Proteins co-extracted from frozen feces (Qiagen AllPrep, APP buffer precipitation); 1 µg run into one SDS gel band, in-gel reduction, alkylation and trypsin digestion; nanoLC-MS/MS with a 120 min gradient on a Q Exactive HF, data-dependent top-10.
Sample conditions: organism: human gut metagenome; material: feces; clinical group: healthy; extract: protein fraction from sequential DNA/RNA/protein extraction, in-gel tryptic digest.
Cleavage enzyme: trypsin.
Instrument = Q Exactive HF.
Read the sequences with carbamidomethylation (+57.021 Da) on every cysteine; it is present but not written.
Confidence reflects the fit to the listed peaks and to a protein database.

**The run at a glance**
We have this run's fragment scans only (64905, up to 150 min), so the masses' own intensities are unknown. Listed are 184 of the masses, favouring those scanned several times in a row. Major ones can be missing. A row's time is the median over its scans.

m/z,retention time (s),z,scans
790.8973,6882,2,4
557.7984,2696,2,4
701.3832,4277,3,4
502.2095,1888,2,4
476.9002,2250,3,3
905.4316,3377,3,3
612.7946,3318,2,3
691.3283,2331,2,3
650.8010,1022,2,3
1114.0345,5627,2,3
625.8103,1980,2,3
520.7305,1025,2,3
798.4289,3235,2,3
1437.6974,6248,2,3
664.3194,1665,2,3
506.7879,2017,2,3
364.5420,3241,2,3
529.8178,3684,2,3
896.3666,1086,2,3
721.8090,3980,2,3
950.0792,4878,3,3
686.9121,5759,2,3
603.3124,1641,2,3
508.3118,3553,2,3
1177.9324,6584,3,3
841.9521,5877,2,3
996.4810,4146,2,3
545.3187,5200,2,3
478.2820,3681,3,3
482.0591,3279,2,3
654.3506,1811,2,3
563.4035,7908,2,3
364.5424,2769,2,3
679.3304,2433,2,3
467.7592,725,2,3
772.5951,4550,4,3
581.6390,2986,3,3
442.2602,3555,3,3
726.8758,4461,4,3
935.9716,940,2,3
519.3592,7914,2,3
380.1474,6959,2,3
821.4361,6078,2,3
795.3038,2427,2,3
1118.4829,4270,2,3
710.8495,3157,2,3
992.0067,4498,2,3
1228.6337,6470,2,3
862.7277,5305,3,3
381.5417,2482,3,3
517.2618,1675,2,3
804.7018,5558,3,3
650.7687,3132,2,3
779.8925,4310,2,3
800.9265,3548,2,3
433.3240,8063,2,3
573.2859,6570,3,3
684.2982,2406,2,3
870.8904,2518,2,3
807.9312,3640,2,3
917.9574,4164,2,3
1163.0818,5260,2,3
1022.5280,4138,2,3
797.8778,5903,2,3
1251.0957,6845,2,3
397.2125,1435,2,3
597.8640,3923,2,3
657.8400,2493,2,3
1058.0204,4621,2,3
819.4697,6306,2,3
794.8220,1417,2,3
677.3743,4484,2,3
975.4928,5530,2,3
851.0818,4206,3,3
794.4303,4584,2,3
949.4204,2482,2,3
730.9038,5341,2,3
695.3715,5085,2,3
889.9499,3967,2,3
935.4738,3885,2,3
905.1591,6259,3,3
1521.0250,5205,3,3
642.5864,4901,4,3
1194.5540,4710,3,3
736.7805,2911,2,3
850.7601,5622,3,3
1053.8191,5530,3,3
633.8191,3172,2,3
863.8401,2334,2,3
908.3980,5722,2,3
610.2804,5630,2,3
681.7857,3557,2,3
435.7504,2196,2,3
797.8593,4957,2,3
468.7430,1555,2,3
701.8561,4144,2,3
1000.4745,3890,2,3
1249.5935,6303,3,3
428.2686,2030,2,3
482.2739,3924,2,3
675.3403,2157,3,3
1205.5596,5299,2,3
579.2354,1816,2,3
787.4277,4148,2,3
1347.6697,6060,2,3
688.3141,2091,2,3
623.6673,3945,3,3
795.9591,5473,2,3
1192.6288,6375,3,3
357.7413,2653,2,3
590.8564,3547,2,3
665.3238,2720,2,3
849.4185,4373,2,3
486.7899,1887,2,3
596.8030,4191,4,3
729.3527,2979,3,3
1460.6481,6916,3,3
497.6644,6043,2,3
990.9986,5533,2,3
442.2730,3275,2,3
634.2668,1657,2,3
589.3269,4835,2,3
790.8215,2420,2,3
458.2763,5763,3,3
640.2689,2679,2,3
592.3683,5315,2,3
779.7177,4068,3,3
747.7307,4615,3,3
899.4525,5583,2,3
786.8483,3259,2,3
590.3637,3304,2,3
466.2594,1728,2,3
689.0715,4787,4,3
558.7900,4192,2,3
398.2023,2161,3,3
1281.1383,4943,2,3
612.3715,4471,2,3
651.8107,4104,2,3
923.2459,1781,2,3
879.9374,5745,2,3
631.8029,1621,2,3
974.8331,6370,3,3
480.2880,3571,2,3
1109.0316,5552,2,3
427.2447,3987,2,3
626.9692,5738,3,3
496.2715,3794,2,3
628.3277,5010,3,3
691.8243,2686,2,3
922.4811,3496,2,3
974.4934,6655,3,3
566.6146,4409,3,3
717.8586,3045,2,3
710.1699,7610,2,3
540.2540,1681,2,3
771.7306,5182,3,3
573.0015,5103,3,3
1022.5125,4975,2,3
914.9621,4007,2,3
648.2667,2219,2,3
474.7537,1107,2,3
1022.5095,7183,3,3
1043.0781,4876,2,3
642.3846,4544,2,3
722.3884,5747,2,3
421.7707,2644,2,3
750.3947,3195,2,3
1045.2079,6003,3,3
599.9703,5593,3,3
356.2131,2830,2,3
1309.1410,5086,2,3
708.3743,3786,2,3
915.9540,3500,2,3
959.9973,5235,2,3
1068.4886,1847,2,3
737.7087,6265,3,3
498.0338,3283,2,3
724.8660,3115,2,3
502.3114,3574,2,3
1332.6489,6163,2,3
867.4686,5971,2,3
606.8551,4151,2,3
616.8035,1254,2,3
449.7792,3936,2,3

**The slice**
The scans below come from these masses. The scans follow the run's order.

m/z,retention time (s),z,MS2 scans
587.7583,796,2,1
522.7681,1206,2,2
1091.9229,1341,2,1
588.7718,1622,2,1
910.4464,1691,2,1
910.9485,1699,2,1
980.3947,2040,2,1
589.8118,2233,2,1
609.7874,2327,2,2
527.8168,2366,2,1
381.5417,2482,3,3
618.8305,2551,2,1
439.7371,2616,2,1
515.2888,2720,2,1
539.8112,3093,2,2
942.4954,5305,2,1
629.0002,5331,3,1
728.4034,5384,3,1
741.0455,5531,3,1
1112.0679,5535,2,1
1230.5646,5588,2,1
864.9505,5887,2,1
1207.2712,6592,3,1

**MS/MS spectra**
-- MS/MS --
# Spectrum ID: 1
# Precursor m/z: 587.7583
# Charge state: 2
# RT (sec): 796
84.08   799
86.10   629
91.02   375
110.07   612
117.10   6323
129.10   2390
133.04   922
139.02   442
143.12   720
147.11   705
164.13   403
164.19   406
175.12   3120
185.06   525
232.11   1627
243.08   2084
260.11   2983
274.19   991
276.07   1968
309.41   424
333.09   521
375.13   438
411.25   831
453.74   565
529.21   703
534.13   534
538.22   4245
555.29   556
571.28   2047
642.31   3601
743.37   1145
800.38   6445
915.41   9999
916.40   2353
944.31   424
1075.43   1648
Annotated peaks: 110.07 -> imm. H | 133.04 -> imm. C(cam) | 175.12 -> y1 | 232.11 -> a2 | 260.11 -> b2 | 274.19 -> y2 | 276.07 -> int. CD | 333.09 -> int. CDG | 375.13 -> b3 | 411.25 -> y3 | 529.21 -> y9-H2O 2+ | 538.22 -> y9 2+ | 571.28 -> y4 | 642.31 -> y5 | 743.37 -> y6 | 800.38 -> y7 | 915.41 -> y8
Best hit: VCDGTACHVR
Reliability: almost certain, 99%

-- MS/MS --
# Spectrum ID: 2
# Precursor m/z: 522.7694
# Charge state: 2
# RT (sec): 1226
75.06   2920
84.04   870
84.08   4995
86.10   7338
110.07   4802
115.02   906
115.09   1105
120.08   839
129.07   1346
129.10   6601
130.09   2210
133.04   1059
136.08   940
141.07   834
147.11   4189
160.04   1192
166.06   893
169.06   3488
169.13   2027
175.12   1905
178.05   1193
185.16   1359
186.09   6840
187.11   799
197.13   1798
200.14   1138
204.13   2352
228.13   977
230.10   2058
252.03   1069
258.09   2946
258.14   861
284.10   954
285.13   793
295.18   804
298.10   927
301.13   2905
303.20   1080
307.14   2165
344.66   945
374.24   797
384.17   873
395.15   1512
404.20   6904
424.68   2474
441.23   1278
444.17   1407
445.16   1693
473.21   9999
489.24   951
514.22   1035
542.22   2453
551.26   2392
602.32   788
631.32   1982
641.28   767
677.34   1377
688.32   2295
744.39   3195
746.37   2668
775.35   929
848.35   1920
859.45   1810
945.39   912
Annotated peaks: 84.04 -> imm. E-H2O | 84.08 -> imm. K-NH3 | 86.10 -> imm. L/I | 129.10 -> y1-H2O | 130.09 -> y1-NH3 | 147.11 -> y1 | 169.06 -> b2-NH3 | 186.09 -> b2 | 187.11 -> y2-NH3 | 204.13 -> y2 | 228.13 -> int. AVG | 303.20 -> y3 | 374.24 -> y4 | 444.17 -> int. DEQA | 746.37 -> y7 | 859.45 -> y8
Best hit: GQIDEQAVGK
Reliability: almost certain, 99%
Another precursor seems to contribute: VPCHFPCK/2 at m/z 522.74, with 197.13 -> b2 | 307.14 -> y2 | 404.20 -> y3 | 551.26 -> y4 | 641.28 -> b5 | 688.32 -> y5 | 848.35 -> y6

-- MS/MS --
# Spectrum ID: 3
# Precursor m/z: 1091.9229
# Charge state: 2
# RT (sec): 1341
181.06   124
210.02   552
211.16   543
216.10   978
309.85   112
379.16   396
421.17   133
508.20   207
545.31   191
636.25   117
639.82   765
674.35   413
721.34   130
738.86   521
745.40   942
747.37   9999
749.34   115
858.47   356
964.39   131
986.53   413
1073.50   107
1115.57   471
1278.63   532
Annotated peaks: nothing assigned
Best hit: not identified

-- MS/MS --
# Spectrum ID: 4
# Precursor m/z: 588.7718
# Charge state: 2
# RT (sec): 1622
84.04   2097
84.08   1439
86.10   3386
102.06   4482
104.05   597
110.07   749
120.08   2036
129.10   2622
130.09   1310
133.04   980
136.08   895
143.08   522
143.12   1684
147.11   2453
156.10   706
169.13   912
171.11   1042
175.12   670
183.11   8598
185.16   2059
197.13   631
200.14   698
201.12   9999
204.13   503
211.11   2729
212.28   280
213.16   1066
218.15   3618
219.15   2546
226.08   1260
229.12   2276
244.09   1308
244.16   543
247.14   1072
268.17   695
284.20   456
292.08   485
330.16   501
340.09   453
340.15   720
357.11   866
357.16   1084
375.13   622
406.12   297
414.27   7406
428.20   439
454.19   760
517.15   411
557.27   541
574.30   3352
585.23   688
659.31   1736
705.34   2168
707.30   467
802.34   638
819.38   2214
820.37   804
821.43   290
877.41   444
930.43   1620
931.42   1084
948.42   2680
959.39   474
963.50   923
Annotated peaks: 84.04 -> imm. E-H2O | 84.08 -> imm. K-NH3 | 102.06 -> a1 | 104.05 -> imm. M | 129.10 -> y1-H2O | 130.09 -> y1-NH3 | 133.04 -> imm. C(cam) | 143.12 -> int. VA-CO | 147.11 -> y1 | 169.13 -> int. PV-CO | 171.11 -> int. VA | 197.13 -> int. PV | 200.14 -> y2-H2O | 201.12 -> a2 | 211.11 -> b2-H2O | 218.15 -> y2 | 226.08 -> int. EN-H2O | 229.12 -> b2 | 244.09 -> int. EN | 268.17 -> int. PVA | 292.08 -> int. MC | 340.15 -> b3-H2O | 375.13 -> int. ENM | 406.12 -> int. NMC | 414.27 -> y4 | 428.20 -> int. CPVA | 454.19 -> b4-H2O | 557.27 -> y5-NH3 | 574.30 -> y5 | 585.23 -> b5-H2O | 705.34 -> y6 | 819.38 -> y7 | 948.42 -> y8 | 959.39 -> b8
Best hit: EVENMCPVAK
Reliability: almost certain, 99%

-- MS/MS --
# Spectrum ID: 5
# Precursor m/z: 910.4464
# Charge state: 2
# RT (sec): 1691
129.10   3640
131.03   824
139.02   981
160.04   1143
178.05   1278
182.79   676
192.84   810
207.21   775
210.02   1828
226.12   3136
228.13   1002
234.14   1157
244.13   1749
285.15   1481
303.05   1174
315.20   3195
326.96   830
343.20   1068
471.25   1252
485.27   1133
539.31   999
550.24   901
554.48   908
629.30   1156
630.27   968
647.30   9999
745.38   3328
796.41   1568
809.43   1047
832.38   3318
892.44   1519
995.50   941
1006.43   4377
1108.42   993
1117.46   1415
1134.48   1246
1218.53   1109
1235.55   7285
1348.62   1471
Annotated peaks: 129.10 -> y1-H2O | 226.12 -> b3-H2O | 228.13 -> int. VQ | 234.14 -> y2 | 244.13 -> b3 | 285.15 -> int. GVQ | 315.20 -> a4 | 343.20 -> b4 | 471.25 -> b5 | 550.24 -> y5 | 629.30 -> y6-H2O | 630.27 -> y6-NH3 | 647.30 -> y6 | 796.41 -> b8-NH3 | 832.38 -> y8 | 1006.43 -> y10 | 1117.46 -> y11-NH3 | 1134.48 -> y11 | 1218.53 -> y12-NH3 | 1235.55 -> y12 | 1348.62 -> y13
Best hit: VSGVQITQSSGQPNSDSK picked at isotope +1
Reliability: almost certain, 99%

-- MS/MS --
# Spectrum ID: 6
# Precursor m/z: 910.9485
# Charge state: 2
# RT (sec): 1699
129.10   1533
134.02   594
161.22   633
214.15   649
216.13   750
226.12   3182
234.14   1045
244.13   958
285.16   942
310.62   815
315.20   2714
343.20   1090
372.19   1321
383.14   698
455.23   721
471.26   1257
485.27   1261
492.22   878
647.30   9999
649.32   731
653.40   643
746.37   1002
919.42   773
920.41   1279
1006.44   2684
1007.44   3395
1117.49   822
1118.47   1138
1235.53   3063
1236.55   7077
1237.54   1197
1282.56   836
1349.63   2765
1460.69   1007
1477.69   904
Annotated peaks: 129.10 -> y1-H2O | 216.13 -> a3 | 226.12 -> b3-H2O | 234.14 -> y2 | 244.13 -> b3 | 285.16 -> int. GVQ | 315.20 -> a4 | 343.20 -> b4 | 372.19 -> int. SGVQ | 471.26 -> b5 | 647.30 -> y6 | 919.42 -> y9 | 1006.44 -> y10 | 1117.49 -> y11-NH3 | 1235.53 -> y12
Best hit: VSGVQITQSSGQPNSDSK picked at isotope +2
Reliability: highly likely, 90%

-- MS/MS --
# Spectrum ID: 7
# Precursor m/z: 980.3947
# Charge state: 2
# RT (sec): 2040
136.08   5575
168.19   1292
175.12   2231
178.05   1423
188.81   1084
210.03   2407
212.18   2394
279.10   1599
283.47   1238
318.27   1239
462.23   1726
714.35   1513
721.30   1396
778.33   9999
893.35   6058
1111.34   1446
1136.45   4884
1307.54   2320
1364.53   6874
Annotated peaks: 136.08 -> imm. Y | 175.12 -> y1 | 279.10 -> b2 | 462.23 -> y4 | 721.30 -> y7 | 778.33 -> y8 | 893.35 -> y9 | 1136.45 -> y11 | 1307.54 -> y13 | 1364.53 -> y14
Best hit: YDNTTGGNGWDGGSDTADR picked at isotope +1
Reliability: almost certain, 98%

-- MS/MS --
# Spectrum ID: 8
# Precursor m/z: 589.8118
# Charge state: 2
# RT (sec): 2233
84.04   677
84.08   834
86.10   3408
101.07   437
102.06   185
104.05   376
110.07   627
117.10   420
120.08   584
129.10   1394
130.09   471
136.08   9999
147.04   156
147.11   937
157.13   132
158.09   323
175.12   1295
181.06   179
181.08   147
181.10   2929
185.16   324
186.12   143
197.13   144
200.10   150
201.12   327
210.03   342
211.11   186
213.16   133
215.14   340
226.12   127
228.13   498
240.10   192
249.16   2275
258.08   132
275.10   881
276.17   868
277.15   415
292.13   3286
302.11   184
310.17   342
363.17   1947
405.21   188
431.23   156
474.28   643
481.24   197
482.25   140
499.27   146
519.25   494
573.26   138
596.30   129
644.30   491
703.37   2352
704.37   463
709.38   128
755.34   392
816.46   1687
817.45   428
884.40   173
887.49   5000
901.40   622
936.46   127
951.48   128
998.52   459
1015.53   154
Annotated peaks: 84.04 -> imm. E-H2O | 86.10 -> imm. L/I | 101.07 -> imm. Q | 102.06 -> imm. E | 136.08 -> imm. Y | 158.09 -> y1-NH3 | 175.12 -> y1 | 200.10 -> int. QA | 275.10 -> b2-NH3 | 276.17 -> y2 | 292.13 -> b2 | 363.17 -> b3 | 405.21 -> y3 | 499.27 -> y9-H2O 2+ | 519.25 -> y4 | 573.26 -> y5-NH3 | 703.37 -> y6 | 816.46 -> y7 | 887.49 -> y8 | 998.52 -> y9-NH3
Best hit: YQALLANETR
Reliability: almost certain, 99%

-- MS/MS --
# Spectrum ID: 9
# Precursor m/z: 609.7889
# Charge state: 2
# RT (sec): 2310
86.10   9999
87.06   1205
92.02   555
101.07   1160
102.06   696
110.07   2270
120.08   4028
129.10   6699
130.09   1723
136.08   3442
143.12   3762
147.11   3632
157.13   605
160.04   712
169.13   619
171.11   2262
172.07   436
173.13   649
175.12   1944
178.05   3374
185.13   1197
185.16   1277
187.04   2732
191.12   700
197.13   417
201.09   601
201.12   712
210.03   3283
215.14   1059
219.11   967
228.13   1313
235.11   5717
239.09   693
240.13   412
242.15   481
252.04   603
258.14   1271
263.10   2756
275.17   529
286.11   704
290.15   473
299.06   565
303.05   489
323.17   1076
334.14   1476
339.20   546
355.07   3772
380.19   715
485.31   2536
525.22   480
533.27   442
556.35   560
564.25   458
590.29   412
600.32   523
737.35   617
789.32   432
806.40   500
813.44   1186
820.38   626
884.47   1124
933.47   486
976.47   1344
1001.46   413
Annotated peaks: 86.10 -> imm. L/I | 87.06 -> a1 | 102.06 -> imm. E | 129.10 -> y1-H2O | 130.09 -> y1-NH3 | 147.11 -> y1 | 172.07 -> b2 | 258.14 -> y2-H2O | 286.11 -> b3 | 533.27 -> y4 | 820.38 -> y7 | 933.47 -> y8
Best hit: NGNLSAEWAEK
Reliability: almost certain, 99%

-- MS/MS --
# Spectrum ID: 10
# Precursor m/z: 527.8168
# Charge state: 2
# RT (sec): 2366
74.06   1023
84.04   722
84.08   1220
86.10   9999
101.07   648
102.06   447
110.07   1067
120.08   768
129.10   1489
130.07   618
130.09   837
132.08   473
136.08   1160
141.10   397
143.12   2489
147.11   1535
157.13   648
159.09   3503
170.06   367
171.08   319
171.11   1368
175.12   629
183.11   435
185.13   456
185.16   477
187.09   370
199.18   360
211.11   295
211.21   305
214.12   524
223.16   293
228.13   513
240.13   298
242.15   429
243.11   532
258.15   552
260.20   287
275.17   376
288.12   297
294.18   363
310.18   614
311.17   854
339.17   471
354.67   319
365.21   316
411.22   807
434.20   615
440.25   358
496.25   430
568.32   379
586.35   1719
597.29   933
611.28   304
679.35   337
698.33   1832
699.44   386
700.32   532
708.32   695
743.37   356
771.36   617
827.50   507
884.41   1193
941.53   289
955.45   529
Annotated peaks: 74.06 -> imm. T | 84.04 -> imm. Q-NH3 | 84.08 -> imm. K-NH3 | 86.10 -> imm. L/I | 101.07 -> imm. Q | 129.10 -> y1-H2O | 130.09 -> y1-NH3 | 147.11 -> y1 | 211.11 -> b2-NH3 | 228.13 -> b2 | 242.15 -> int. GAL | 243.11 -> int. NGA | 258.15 -> y2-NH3 | 275.17 -> y2 | 339.17 -> b4-NH3 | 440.25 -> int. PTIQ | 586.35 -> y5 | 699.44 -> y6 | 827.50 -> y8
Best hit: INGALPTIQK
Reliability: almost certain, 99%

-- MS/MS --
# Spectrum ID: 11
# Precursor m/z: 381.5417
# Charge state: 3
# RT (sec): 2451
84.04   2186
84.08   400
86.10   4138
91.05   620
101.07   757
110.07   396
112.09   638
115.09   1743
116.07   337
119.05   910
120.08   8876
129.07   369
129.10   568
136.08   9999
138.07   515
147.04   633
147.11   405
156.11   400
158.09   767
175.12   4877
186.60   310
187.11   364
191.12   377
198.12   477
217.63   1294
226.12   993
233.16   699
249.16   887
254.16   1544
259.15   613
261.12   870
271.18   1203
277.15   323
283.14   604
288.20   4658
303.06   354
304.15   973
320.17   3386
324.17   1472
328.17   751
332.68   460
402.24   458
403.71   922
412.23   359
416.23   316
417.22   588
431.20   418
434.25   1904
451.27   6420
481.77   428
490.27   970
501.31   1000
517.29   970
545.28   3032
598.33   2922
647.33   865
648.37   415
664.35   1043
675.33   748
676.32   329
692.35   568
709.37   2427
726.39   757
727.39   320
Annotated peaks: 84.04 -> imm. Q-NH3 | 86.10 -> imm. L/I | 101.07 -> imm. Q | 112.09 -> imm. R-NH3 | 120.08 -> imm. F | 136.08 -> imm. Y | 158.09 -> y1-NH3 | 175.12 -> y1 | 198.12 -> int. PQ-CO | 226.12 -> int. PQ | 249.16 -> int. YL-CO | 254.16 -> int. RP | 271.18 -> y2-NH3 | 277.15 -> int. YL | 288.20 -> y2 | 320.17 -> b2 | 403.71 -> y6-NH3 2+ | 412.23 -> y6 2+ | 417.22 -> b3 | 451.27 -> y3 | 481.77 -> y7-NH3 2+ | 490.27 -> y7 2+ | 517.29 -> a4 | 545.28 -> b4 | 598.33 -> y4 | 664.35 -> a5 | 675.33 -> b5-NH3 | 692.35 -> b5 | 709.37 -> y5-NH3 | 726.39 -> y5
Best hit: YRPQFYLR
Reliability: almost certain, 99%

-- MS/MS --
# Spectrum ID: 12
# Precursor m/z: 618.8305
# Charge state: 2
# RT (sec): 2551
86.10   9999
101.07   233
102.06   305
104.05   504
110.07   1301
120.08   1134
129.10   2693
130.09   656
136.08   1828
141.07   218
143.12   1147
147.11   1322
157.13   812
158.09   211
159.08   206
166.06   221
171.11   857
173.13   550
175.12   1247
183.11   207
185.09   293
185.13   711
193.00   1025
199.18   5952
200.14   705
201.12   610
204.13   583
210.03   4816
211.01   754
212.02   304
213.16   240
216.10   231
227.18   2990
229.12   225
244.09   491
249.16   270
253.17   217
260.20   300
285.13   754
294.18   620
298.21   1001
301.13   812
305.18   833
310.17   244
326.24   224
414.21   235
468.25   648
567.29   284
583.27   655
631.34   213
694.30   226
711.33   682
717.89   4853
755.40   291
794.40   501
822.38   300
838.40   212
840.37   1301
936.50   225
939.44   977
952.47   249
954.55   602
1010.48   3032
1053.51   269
Annotated peaks: 86.10 -> imm. L/I | 101.07 -> imm. Q | 102.06 -> imm. E | 129.10 -> y1-H2O | 130.09 -> y1-NH3 | 136.08 -> imm. Y | 141.07 -> int. TG-H2O | 143.12 -> int. AV-CO | 147.11 -> y1 | 157.13 -> int. IA-CO | 159.08 -> int. TG | 171.11 -> int. AV | 185.13 -> int. IA | 199.18 -> a2 | 201.12 -> int. VE-CO | 204.13 -> y2 | 216.10 -> int. QD-CO | 227.18 -> b2 | 229.12 -> int. VE | 244.09 -> int. QD | 298.21 -> b3 | 305.18 -> y3 | 468.25 -> y4 | 583.27 -> y5 | 694.30 -> y6-NH3 | 711.33 -> y6 | 840.37 -> y7 | 939.44 -> y8 | 1010.48 -> y9
Best hit: LIAVEQDYTGK
Reliability: almost certain, 99%

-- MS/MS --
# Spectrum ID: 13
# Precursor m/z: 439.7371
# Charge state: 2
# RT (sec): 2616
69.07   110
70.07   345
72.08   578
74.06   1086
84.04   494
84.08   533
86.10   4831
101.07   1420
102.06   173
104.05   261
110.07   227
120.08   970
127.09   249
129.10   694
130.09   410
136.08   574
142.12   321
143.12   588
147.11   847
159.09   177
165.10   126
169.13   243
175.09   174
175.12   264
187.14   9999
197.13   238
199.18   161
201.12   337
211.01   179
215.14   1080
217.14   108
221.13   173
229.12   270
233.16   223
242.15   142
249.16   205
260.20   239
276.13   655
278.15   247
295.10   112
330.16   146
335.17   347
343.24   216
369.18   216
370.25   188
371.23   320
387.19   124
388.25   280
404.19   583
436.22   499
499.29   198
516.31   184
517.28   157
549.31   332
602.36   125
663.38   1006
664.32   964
Annotated peaks: 74.06 -> a1 | 84.08 -> imm. K-NH3 | 86.10 -> imm. L/I | 104.05 -> imm. M | 129.10 -> y1-H2O | 130.09 -> y1-NH3 | 147.11 -> y1 | 187.14 -> a2 | 197.13 -> b2-H2O | 201.12 -> int. LD-CO | 215.14 -> b2 | 229.12 -> int. LD | 278.15 -> y2 | 330.16 -> b3 | 335.17 -> y3 | 387.19 -> int. DLTG | 436.22 -> y4 | 549.31 -> y5
Best hit: TLDLTGMK
Reliability: almost certain, 99%

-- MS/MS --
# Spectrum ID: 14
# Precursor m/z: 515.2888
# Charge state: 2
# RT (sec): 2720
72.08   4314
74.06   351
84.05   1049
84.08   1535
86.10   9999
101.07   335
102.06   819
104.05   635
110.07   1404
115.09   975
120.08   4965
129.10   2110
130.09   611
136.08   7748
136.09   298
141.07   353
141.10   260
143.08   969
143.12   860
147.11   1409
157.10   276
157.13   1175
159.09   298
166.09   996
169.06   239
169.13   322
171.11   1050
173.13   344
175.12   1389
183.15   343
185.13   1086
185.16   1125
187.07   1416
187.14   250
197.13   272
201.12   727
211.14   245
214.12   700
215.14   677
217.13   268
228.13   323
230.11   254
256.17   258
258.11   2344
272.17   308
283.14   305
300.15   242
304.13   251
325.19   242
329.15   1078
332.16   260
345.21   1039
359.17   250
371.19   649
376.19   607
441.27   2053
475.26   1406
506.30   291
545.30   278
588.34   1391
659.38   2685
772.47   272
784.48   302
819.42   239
Annotated peaks: 72.08 -> imm. V | 86.10 -> imm. L/I | 169.06 -> b2-H2O | 175.12 -> y1 | 187.07 -> b2 | 230.11 -> a3 | 256.17 -> int. ALA | 258.11 -> b3 | 300.15 -> int. DAL | 371.19 -> b4 | 376.19 -> y3 | 475.26 -> y4 | 588.34 -> y5 | 659.38 -> y6 | 772.47 -> y7
Best hit: ADALAIVSNR
Reliability: almost certain, 99%

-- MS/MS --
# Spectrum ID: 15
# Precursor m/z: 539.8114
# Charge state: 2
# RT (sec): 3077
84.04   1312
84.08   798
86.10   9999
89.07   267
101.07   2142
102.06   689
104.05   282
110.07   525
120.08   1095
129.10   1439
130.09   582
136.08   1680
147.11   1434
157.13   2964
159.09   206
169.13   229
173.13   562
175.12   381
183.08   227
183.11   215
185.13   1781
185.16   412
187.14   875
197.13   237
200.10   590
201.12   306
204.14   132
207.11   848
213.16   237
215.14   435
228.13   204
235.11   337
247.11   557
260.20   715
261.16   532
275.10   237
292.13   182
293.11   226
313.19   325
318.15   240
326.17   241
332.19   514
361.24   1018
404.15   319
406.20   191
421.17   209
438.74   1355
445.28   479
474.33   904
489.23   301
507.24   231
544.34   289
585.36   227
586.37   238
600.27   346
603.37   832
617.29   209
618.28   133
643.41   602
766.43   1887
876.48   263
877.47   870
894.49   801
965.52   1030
Annotated peaks: 84.04 -> imm. E-H2O | 84.08 -> imm. K-NH3 | 86.10 -> imm. L/I | 101.07 -> imm. Q | 102.06 -> imm. E | 129.10 -> y1-H2O | 130.09 -> y1-NH3 | 136.08 -> imm. Y | 147.11 -> y1 | 157.13 -> a2 | 185.13 -> b2 | 187.14 -> int. LT-CO | 197.13 -> int. LT-H2O | 200.10 -> int. AQ | 215.14 -> int. LT | 260.20 -> y2 | 275.10 -> int. YE-H2O | 292.13 -> int. QY | 293.11 -> int. YE | 313.19 -> b3 | 361.24 -> y3 | 421.17 -> int. QYE | 438.74 -> y7-H2O 2+ | 474.33 -> y4 | 507.24 -> int. YELT | 585.36 -> y5-H2O | 603.37 -> y5 | 766.43 -> y6 | 876.48 -> y7-H2O | 877.47 -> y7-NH3 | 894.49 -> y7 | 965.52 -> y8
Best hit: LAQYELTLK
Reliability: almost certain, 99%

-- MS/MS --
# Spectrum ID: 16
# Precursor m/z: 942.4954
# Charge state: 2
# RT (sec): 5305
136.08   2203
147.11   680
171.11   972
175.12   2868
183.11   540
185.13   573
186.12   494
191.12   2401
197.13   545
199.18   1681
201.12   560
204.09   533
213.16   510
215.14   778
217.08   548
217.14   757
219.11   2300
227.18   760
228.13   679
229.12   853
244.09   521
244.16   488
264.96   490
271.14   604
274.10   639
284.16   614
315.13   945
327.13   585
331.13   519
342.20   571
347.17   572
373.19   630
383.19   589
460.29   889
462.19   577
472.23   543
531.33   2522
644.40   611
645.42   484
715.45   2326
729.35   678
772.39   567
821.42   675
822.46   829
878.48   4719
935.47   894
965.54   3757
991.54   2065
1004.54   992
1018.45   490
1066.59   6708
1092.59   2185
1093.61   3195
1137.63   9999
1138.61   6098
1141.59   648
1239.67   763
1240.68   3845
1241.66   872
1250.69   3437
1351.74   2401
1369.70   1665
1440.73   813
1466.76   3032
Annotated peaks: 136.08 -> imm. Y | 175.12 -> y1 | 191.12 -> a2 | 197.13 -> int. TL-H2O | 215.14 -> int. TL | 217.08 -> int. DT | 219.11 -> b2 | 244.09 -> int. GAD | 315.13 -> int. AGAD | 347.17 -> b4 | 460.29 -> y4 | 531.33 -> y5 | 715.45 -> y7 | 729.35 -> b8-H2O | 965.54 -> y9 | 1066.59 -> y10 | 1137.63 -> y11 | 1250.69 -> y12
Best hit: AFAGADTLATSYAIATAIR
Reliability: about even, 50%
Alternatives: AFAGADTLATSYALATAIR, about even, 50%
The sequence fits with Ile and with Leu.

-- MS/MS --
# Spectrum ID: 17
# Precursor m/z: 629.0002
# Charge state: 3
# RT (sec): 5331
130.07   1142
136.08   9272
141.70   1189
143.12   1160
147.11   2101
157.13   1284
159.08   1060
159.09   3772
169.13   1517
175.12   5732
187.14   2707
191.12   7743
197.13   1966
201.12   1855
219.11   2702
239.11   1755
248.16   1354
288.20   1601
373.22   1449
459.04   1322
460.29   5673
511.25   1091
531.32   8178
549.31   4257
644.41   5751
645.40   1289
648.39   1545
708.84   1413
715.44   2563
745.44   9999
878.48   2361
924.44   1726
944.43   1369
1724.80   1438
Annotated peaks: 136.08 -> imm. Y | 175.12 -> y1 | 191.12 -> a2 | 219.11 -> b2 | 288.20 -> y2 | 460.29 -> y4 | 531.32 -> y5 | 644.41 -> y6 | 715.44 -> y7
Best hit: AFAGADTLATSYAIATAIR picked at isotope +1
Reliability: about even, 45%
Alternatives: AFAGADTLATSYALATAIR picked at isotope +1, about even, 45%
The sequence fits with Ile and with Leu.

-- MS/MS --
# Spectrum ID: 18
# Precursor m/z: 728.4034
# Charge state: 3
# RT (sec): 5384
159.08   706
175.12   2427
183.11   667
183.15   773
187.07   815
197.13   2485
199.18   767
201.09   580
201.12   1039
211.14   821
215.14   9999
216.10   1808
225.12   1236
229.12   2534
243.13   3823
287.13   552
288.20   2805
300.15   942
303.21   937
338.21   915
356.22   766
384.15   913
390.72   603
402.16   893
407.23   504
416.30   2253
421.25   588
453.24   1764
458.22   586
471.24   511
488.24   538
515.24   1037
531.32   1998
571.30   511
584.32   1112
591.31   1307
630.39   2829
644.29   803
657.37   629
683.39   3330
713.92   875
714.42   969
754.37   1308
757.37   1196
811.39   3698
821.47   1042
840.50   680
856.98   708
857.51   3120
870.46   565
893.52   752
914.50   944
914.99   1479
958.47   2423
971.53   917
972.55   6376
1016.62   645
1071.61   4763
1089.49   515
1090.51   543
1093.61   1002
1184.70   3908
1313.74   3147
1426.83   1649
Annotated peaks: 159.08 -> int. AS | 175.12 -> y1 | 187.07 -> int. DA | 201.12 -> int. ID-CO | 215.14 -> a2 | 216.10 -> int. SQ | 225.12 -> b2-H2O | 229.12 -> int. ID | 243.13 -> b2 | 287.13 -> int. ASQ | 300.15 -> int. IDA | 303.21 -> y2 | 338.21 -> b3-H2O | 356.22 -> b3 | 402.16 -> int. DASQ | 416.30 -> y3 | 453.24 -> b4-H2O | 458.22 -> int. SQLE | 471.24 -> b4 | 531.32 -> y4 | 630.39 -> y5 | 657.37 -> y11 2+ | 713.92 -> y12 2+ | 714.42 -> y12 2+ isotope | 757.37 -> b7 | 821.47 -> y14 2+ | 840.50 -> y7-NH3 | 856.98 -> y15 2+ | 857.51 -> y7 | 870.46 -> b8 | 914.50 -> y16 2+ | 972.55 -> y8 | 1071.61 -> y9 | 1184.70 -> y10 | 1313.74 -> y11 | 1426.83 -> y12
Best hit: EIIDASQLELVDQVVDIKR
Reliability: almost certain, 99%

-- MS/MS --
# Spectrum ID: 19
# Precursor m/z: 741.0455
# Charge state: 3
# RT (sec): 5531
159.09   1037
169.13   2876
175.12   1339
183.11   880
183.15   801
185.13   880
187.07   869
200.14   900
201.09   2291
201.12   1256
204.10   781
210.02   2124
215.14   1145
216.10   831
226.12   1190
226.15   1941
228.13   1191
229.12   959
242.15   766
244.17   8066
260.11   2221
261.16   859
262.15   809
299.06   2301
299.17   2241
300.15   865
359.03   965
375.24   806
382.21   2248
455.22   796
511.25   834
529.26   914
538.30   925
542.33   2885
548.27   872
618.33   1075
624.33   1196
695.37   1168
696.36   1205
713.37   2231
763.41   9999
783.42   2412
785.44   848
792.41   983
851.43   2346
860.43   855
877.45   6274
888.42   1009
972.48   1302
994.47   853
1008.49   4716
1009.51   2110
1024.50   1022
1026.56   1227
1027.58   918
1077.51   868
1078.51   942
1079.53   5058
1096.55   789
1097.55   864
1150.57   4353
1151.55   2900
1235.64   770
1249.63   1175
Annotated peaks: 175.12 -> y1 | 183.11 -> int. IS-H2O | 185.13 -> int. AI | 200.14 -> int. NI-CO | 201.09 -> b2 | 201.12 -> int. IS | 215.14 -> int. IT | 216.10 -> int. TN | 226.12 -> int. PQ | 228.13 -> int. NI | 242.15 -> int. VAA | 260.11 -> int. MQ | 262.15 -> y2 | 299.17 -> int. NIA | 375.24 -> y3 | 382.21 -> y6 2+ | 511.25 -> b5-H2O | 529.26 -> b5 | 538.30 -> y4 | 624.33 -> b6-H2O | 695.37 -> b7-H2O | 696.36 -> b7-NH3 | 713.37 -> b7 | 763.41 -> y6 | 860.43 -> y7-NH3 | 877.45 -> y7 | 972.48 -> b9 | 1008.49 -> y8 | 1079.53 -> y9 | 1150.57 -> y10 | 1249.63 -> y11
Best hit: EAITNIAMQVAAMNPQYISR
Reliability: almost certain, 99%

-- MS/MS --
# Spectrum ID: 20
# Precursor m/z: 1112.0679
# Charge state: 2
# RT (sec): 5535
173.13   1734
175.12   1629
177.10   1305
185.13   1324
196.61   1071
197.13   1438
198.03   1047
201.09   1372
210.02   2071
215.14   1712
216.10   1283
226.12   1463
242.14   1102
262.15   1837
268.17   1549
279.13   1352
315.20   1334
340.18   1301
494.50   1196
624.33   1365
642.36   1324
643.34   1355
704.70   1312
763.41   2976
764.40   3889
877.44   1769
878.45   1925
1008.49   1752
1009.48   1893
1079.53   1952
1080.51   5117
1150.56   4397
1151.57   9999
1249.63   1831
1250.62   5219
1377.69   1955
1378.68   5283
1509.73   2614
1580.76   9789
Annotated peaks: 175.12 -> y1 | 185.13 -> int. AI | 197.13 -> int. IT-H2O | 201.09 -> b2 | 215.14 -> int. IT | 216.10 -> int. TN | 226.12 -> int. PQ | 262.15 -> y2 | 624.33 -> b6-H2O | 763.41 -> y6 | 764.40 -> y6 isotope | 877.44 -> y7 | 1008.49 -> y8 | 1079.53 -> y9 | 1150.56 -> y10 | 1151.57 -> y10 isotope | 1249.63 -> y11 | 1378.68 -> y12 | 1509.73 -> y13 | 1580.76 -> y14
Best hit: EAITNIAMQ[Deamidated]VAAMNPQYISR picked at isotope +1
Reliability: more likely than not, 75%
Alternatives: EAITNIAMQVAAMN[Deamidated]PQYISR picked at isotope +1, less likely, 5%; EAITNIAMQVAAMNPQYISR picked at isotope +2, less likely, 5%
Deamidation and a 13C precursor both add about 1 Da.

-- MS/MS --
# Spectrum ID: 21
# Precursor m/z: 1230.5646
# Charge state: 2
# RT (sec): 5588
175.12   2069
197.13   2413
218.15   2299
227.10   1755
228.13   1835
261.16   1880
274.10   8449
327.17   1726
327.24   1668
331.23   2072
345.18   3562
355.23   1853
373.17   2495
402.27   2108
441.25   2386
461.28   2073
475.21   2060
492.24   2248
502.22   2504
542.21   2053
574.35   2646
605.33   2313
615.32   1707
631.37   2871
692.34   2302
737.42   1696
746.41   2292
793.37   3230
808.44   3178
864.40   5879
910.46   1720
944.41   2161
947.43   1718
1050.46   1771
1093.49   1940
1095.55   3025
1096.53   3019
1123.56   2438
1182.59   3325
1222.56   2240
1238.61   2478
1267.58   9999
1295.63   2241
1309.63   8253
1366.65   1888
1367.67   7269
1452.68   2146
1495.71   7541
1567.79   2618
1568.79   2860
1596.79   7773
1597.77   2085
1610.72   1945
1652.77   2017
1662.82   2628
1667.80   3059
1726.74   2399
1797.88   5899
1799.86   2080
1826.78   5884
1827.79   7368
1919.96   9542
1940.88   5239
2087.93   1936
Annotated peaks: 218.15 -> y2 | 274.10 -> b3 | 331.23 -> y3 | 345.18 -> a4 | 373.17 -> b4 | 402.27 -> y4 | 461.28 -> int. VFLT | 502.22 -> b5-H2O | 615.32 -> b6-H2O | 631.37 -> y6 | 746.41 -> y7 | 1095.55 -> y9 | 1267.58 -> y11 | 1366.65 -> y12 | 1495.71 -> y13 | 1610.72 -> y14 | 1826.78 -> y16 | 1827.79 -> y16 isotope
Best hit: TDGVFLTDDEVGDWYDQTAIAK picked at isotope +1
Reliability: almost certain, 99%

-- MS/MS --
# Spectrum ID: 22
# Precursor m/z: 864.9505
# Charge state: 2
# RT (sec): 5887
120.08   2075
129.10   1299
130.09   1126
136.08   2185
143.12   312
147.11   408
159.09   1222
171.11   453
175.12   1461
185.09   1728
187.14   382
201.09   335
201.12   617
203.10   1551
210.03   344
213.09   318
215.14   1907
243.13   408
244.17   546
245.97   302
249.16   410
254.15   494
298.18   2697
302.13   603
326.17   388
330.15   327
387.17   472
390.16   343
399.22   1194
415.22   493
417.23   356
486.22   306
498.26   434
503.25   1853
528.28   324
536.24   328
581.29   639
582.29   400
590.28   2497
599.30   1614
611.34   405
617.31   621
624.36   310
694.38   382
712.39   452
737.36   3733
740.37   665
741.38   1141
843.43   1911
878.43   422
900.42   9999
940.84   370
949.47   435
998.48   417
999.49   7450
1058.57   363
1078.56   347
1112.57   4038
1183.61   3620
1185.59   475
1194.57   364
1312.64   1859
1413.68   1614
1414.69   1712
Annotated peaks: 120.08 -> imm. F | 136.08 -> imm. Y | 175.12 -> y1 | 185.09 -> b2-H2O | 187.14 -> int. TL-CO | 201.09 -> int. EA | 203.10 -> b2 | 215.14 -> int. TL | 298.18 -> b3-H2O | 302.13 -> int. TEA | 399.22 -> b4-H2O | 417.23 -> b4 | 486.22 -> y5-NH3 | 503.25 -> y5 | 528.28 -> b5-H2O | 590.28 -> y6 | 599.30 -> b6-H2O | 617.31 -> b6 | 712.39 -> b7-H2O | 737.36 -> y7 | 900.42 -> y8 | 999.49 -> y9 | 1112.57 -> y10 | 1183.61 -> y11 | 1312.64 -> y12 | 1413.68 -> y13
Best hit: TTLTEALVYFSGAAER
Reliability: highly likely, 90%

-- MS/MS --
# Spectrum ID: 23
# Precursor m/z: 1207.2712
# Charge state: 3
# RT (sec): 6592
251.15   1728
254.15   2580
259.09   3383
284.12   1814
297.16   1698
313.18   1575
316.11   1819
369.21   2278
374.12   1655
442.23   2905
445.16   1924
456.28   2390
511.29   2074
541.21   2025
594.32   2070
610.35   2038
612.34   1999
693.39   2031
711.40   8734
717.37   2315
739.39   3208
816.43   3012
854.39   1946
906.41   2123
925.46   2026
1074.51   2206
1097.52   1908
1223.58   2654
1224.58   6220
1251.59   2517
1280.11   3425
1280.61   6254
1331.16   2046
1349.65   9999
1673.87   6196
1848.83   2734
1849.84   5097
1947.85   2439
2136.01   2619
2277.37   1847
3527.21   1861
Annotated peaks: 254.15 -> int. GPV | 316.11 -> int. ADE | 374.12 -> int. DEE | 511.29 -> b6 | 610.35 -> b7 | 693.39 -> b8-H2O | 711.40 -> b8 | 1097.52 -> b11 | 1223.58 -> b23 2+ | 1251.59 -> b13 | 1280.11 -> b24 2+ | 1280.61 -> b24 2+ isotope
Best hit: AVVSGPVTPECPGSILQMHPDCILVADEEALSLL picked at isotope +2
Reliability: about even, 60%

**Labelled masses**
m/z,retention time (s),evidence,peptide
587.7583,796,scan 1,VCDGTACHVR
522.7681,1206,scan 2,GQIDEQAVGK
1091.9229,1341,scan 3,not assigned
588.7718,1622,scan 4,EVENMCPVAK
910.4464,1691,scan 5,VSGVQITQSSGQPNSDSK picked at isotope +1
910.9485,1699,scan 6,VSGVQITQSSGQPNSDSK picked at isotope +2
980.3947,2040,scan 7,YDNTTGGNGWDGGSDTADR picked at isotope +1
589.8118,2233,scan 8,YQALLANETR
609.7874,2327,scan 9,NGNLSAEWAEK
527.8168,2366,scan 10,INGALPTIQK
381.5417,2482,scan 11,YRPQFYLR
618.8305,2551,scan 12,LIAVEQDYTGK
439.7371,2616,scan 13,TLDLTGMK
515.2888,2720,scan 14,ADALAIVSNR
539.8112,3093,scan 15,LAQYELTLK
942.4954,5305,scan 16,AFAGADTLATSYAIATAIR (I or L uncertain)
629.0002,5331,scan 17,AFAGADTLATSYAIATAIR picked at isotope +1 (I or L uncertain)
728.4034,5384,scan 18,EIIDASQLELVDQVVDIKR
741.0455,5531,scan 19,EAITNIAMQVAAMNPQYISR
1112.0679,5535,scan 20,EAITNIAMQ[Deamidated]VAAMNPQYISR picked at isotope +1 (uncertain)
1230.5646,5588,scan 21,TDGVFLTDDEVGDWYDQTAIAK picked at isotope +1
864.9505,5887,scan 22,TTLTEALVYFSGAAER
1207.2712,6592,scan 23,AVVSGPVTPECPGSILQMHPDCILVADEEALSLL picked at isotope +2 (uncertain)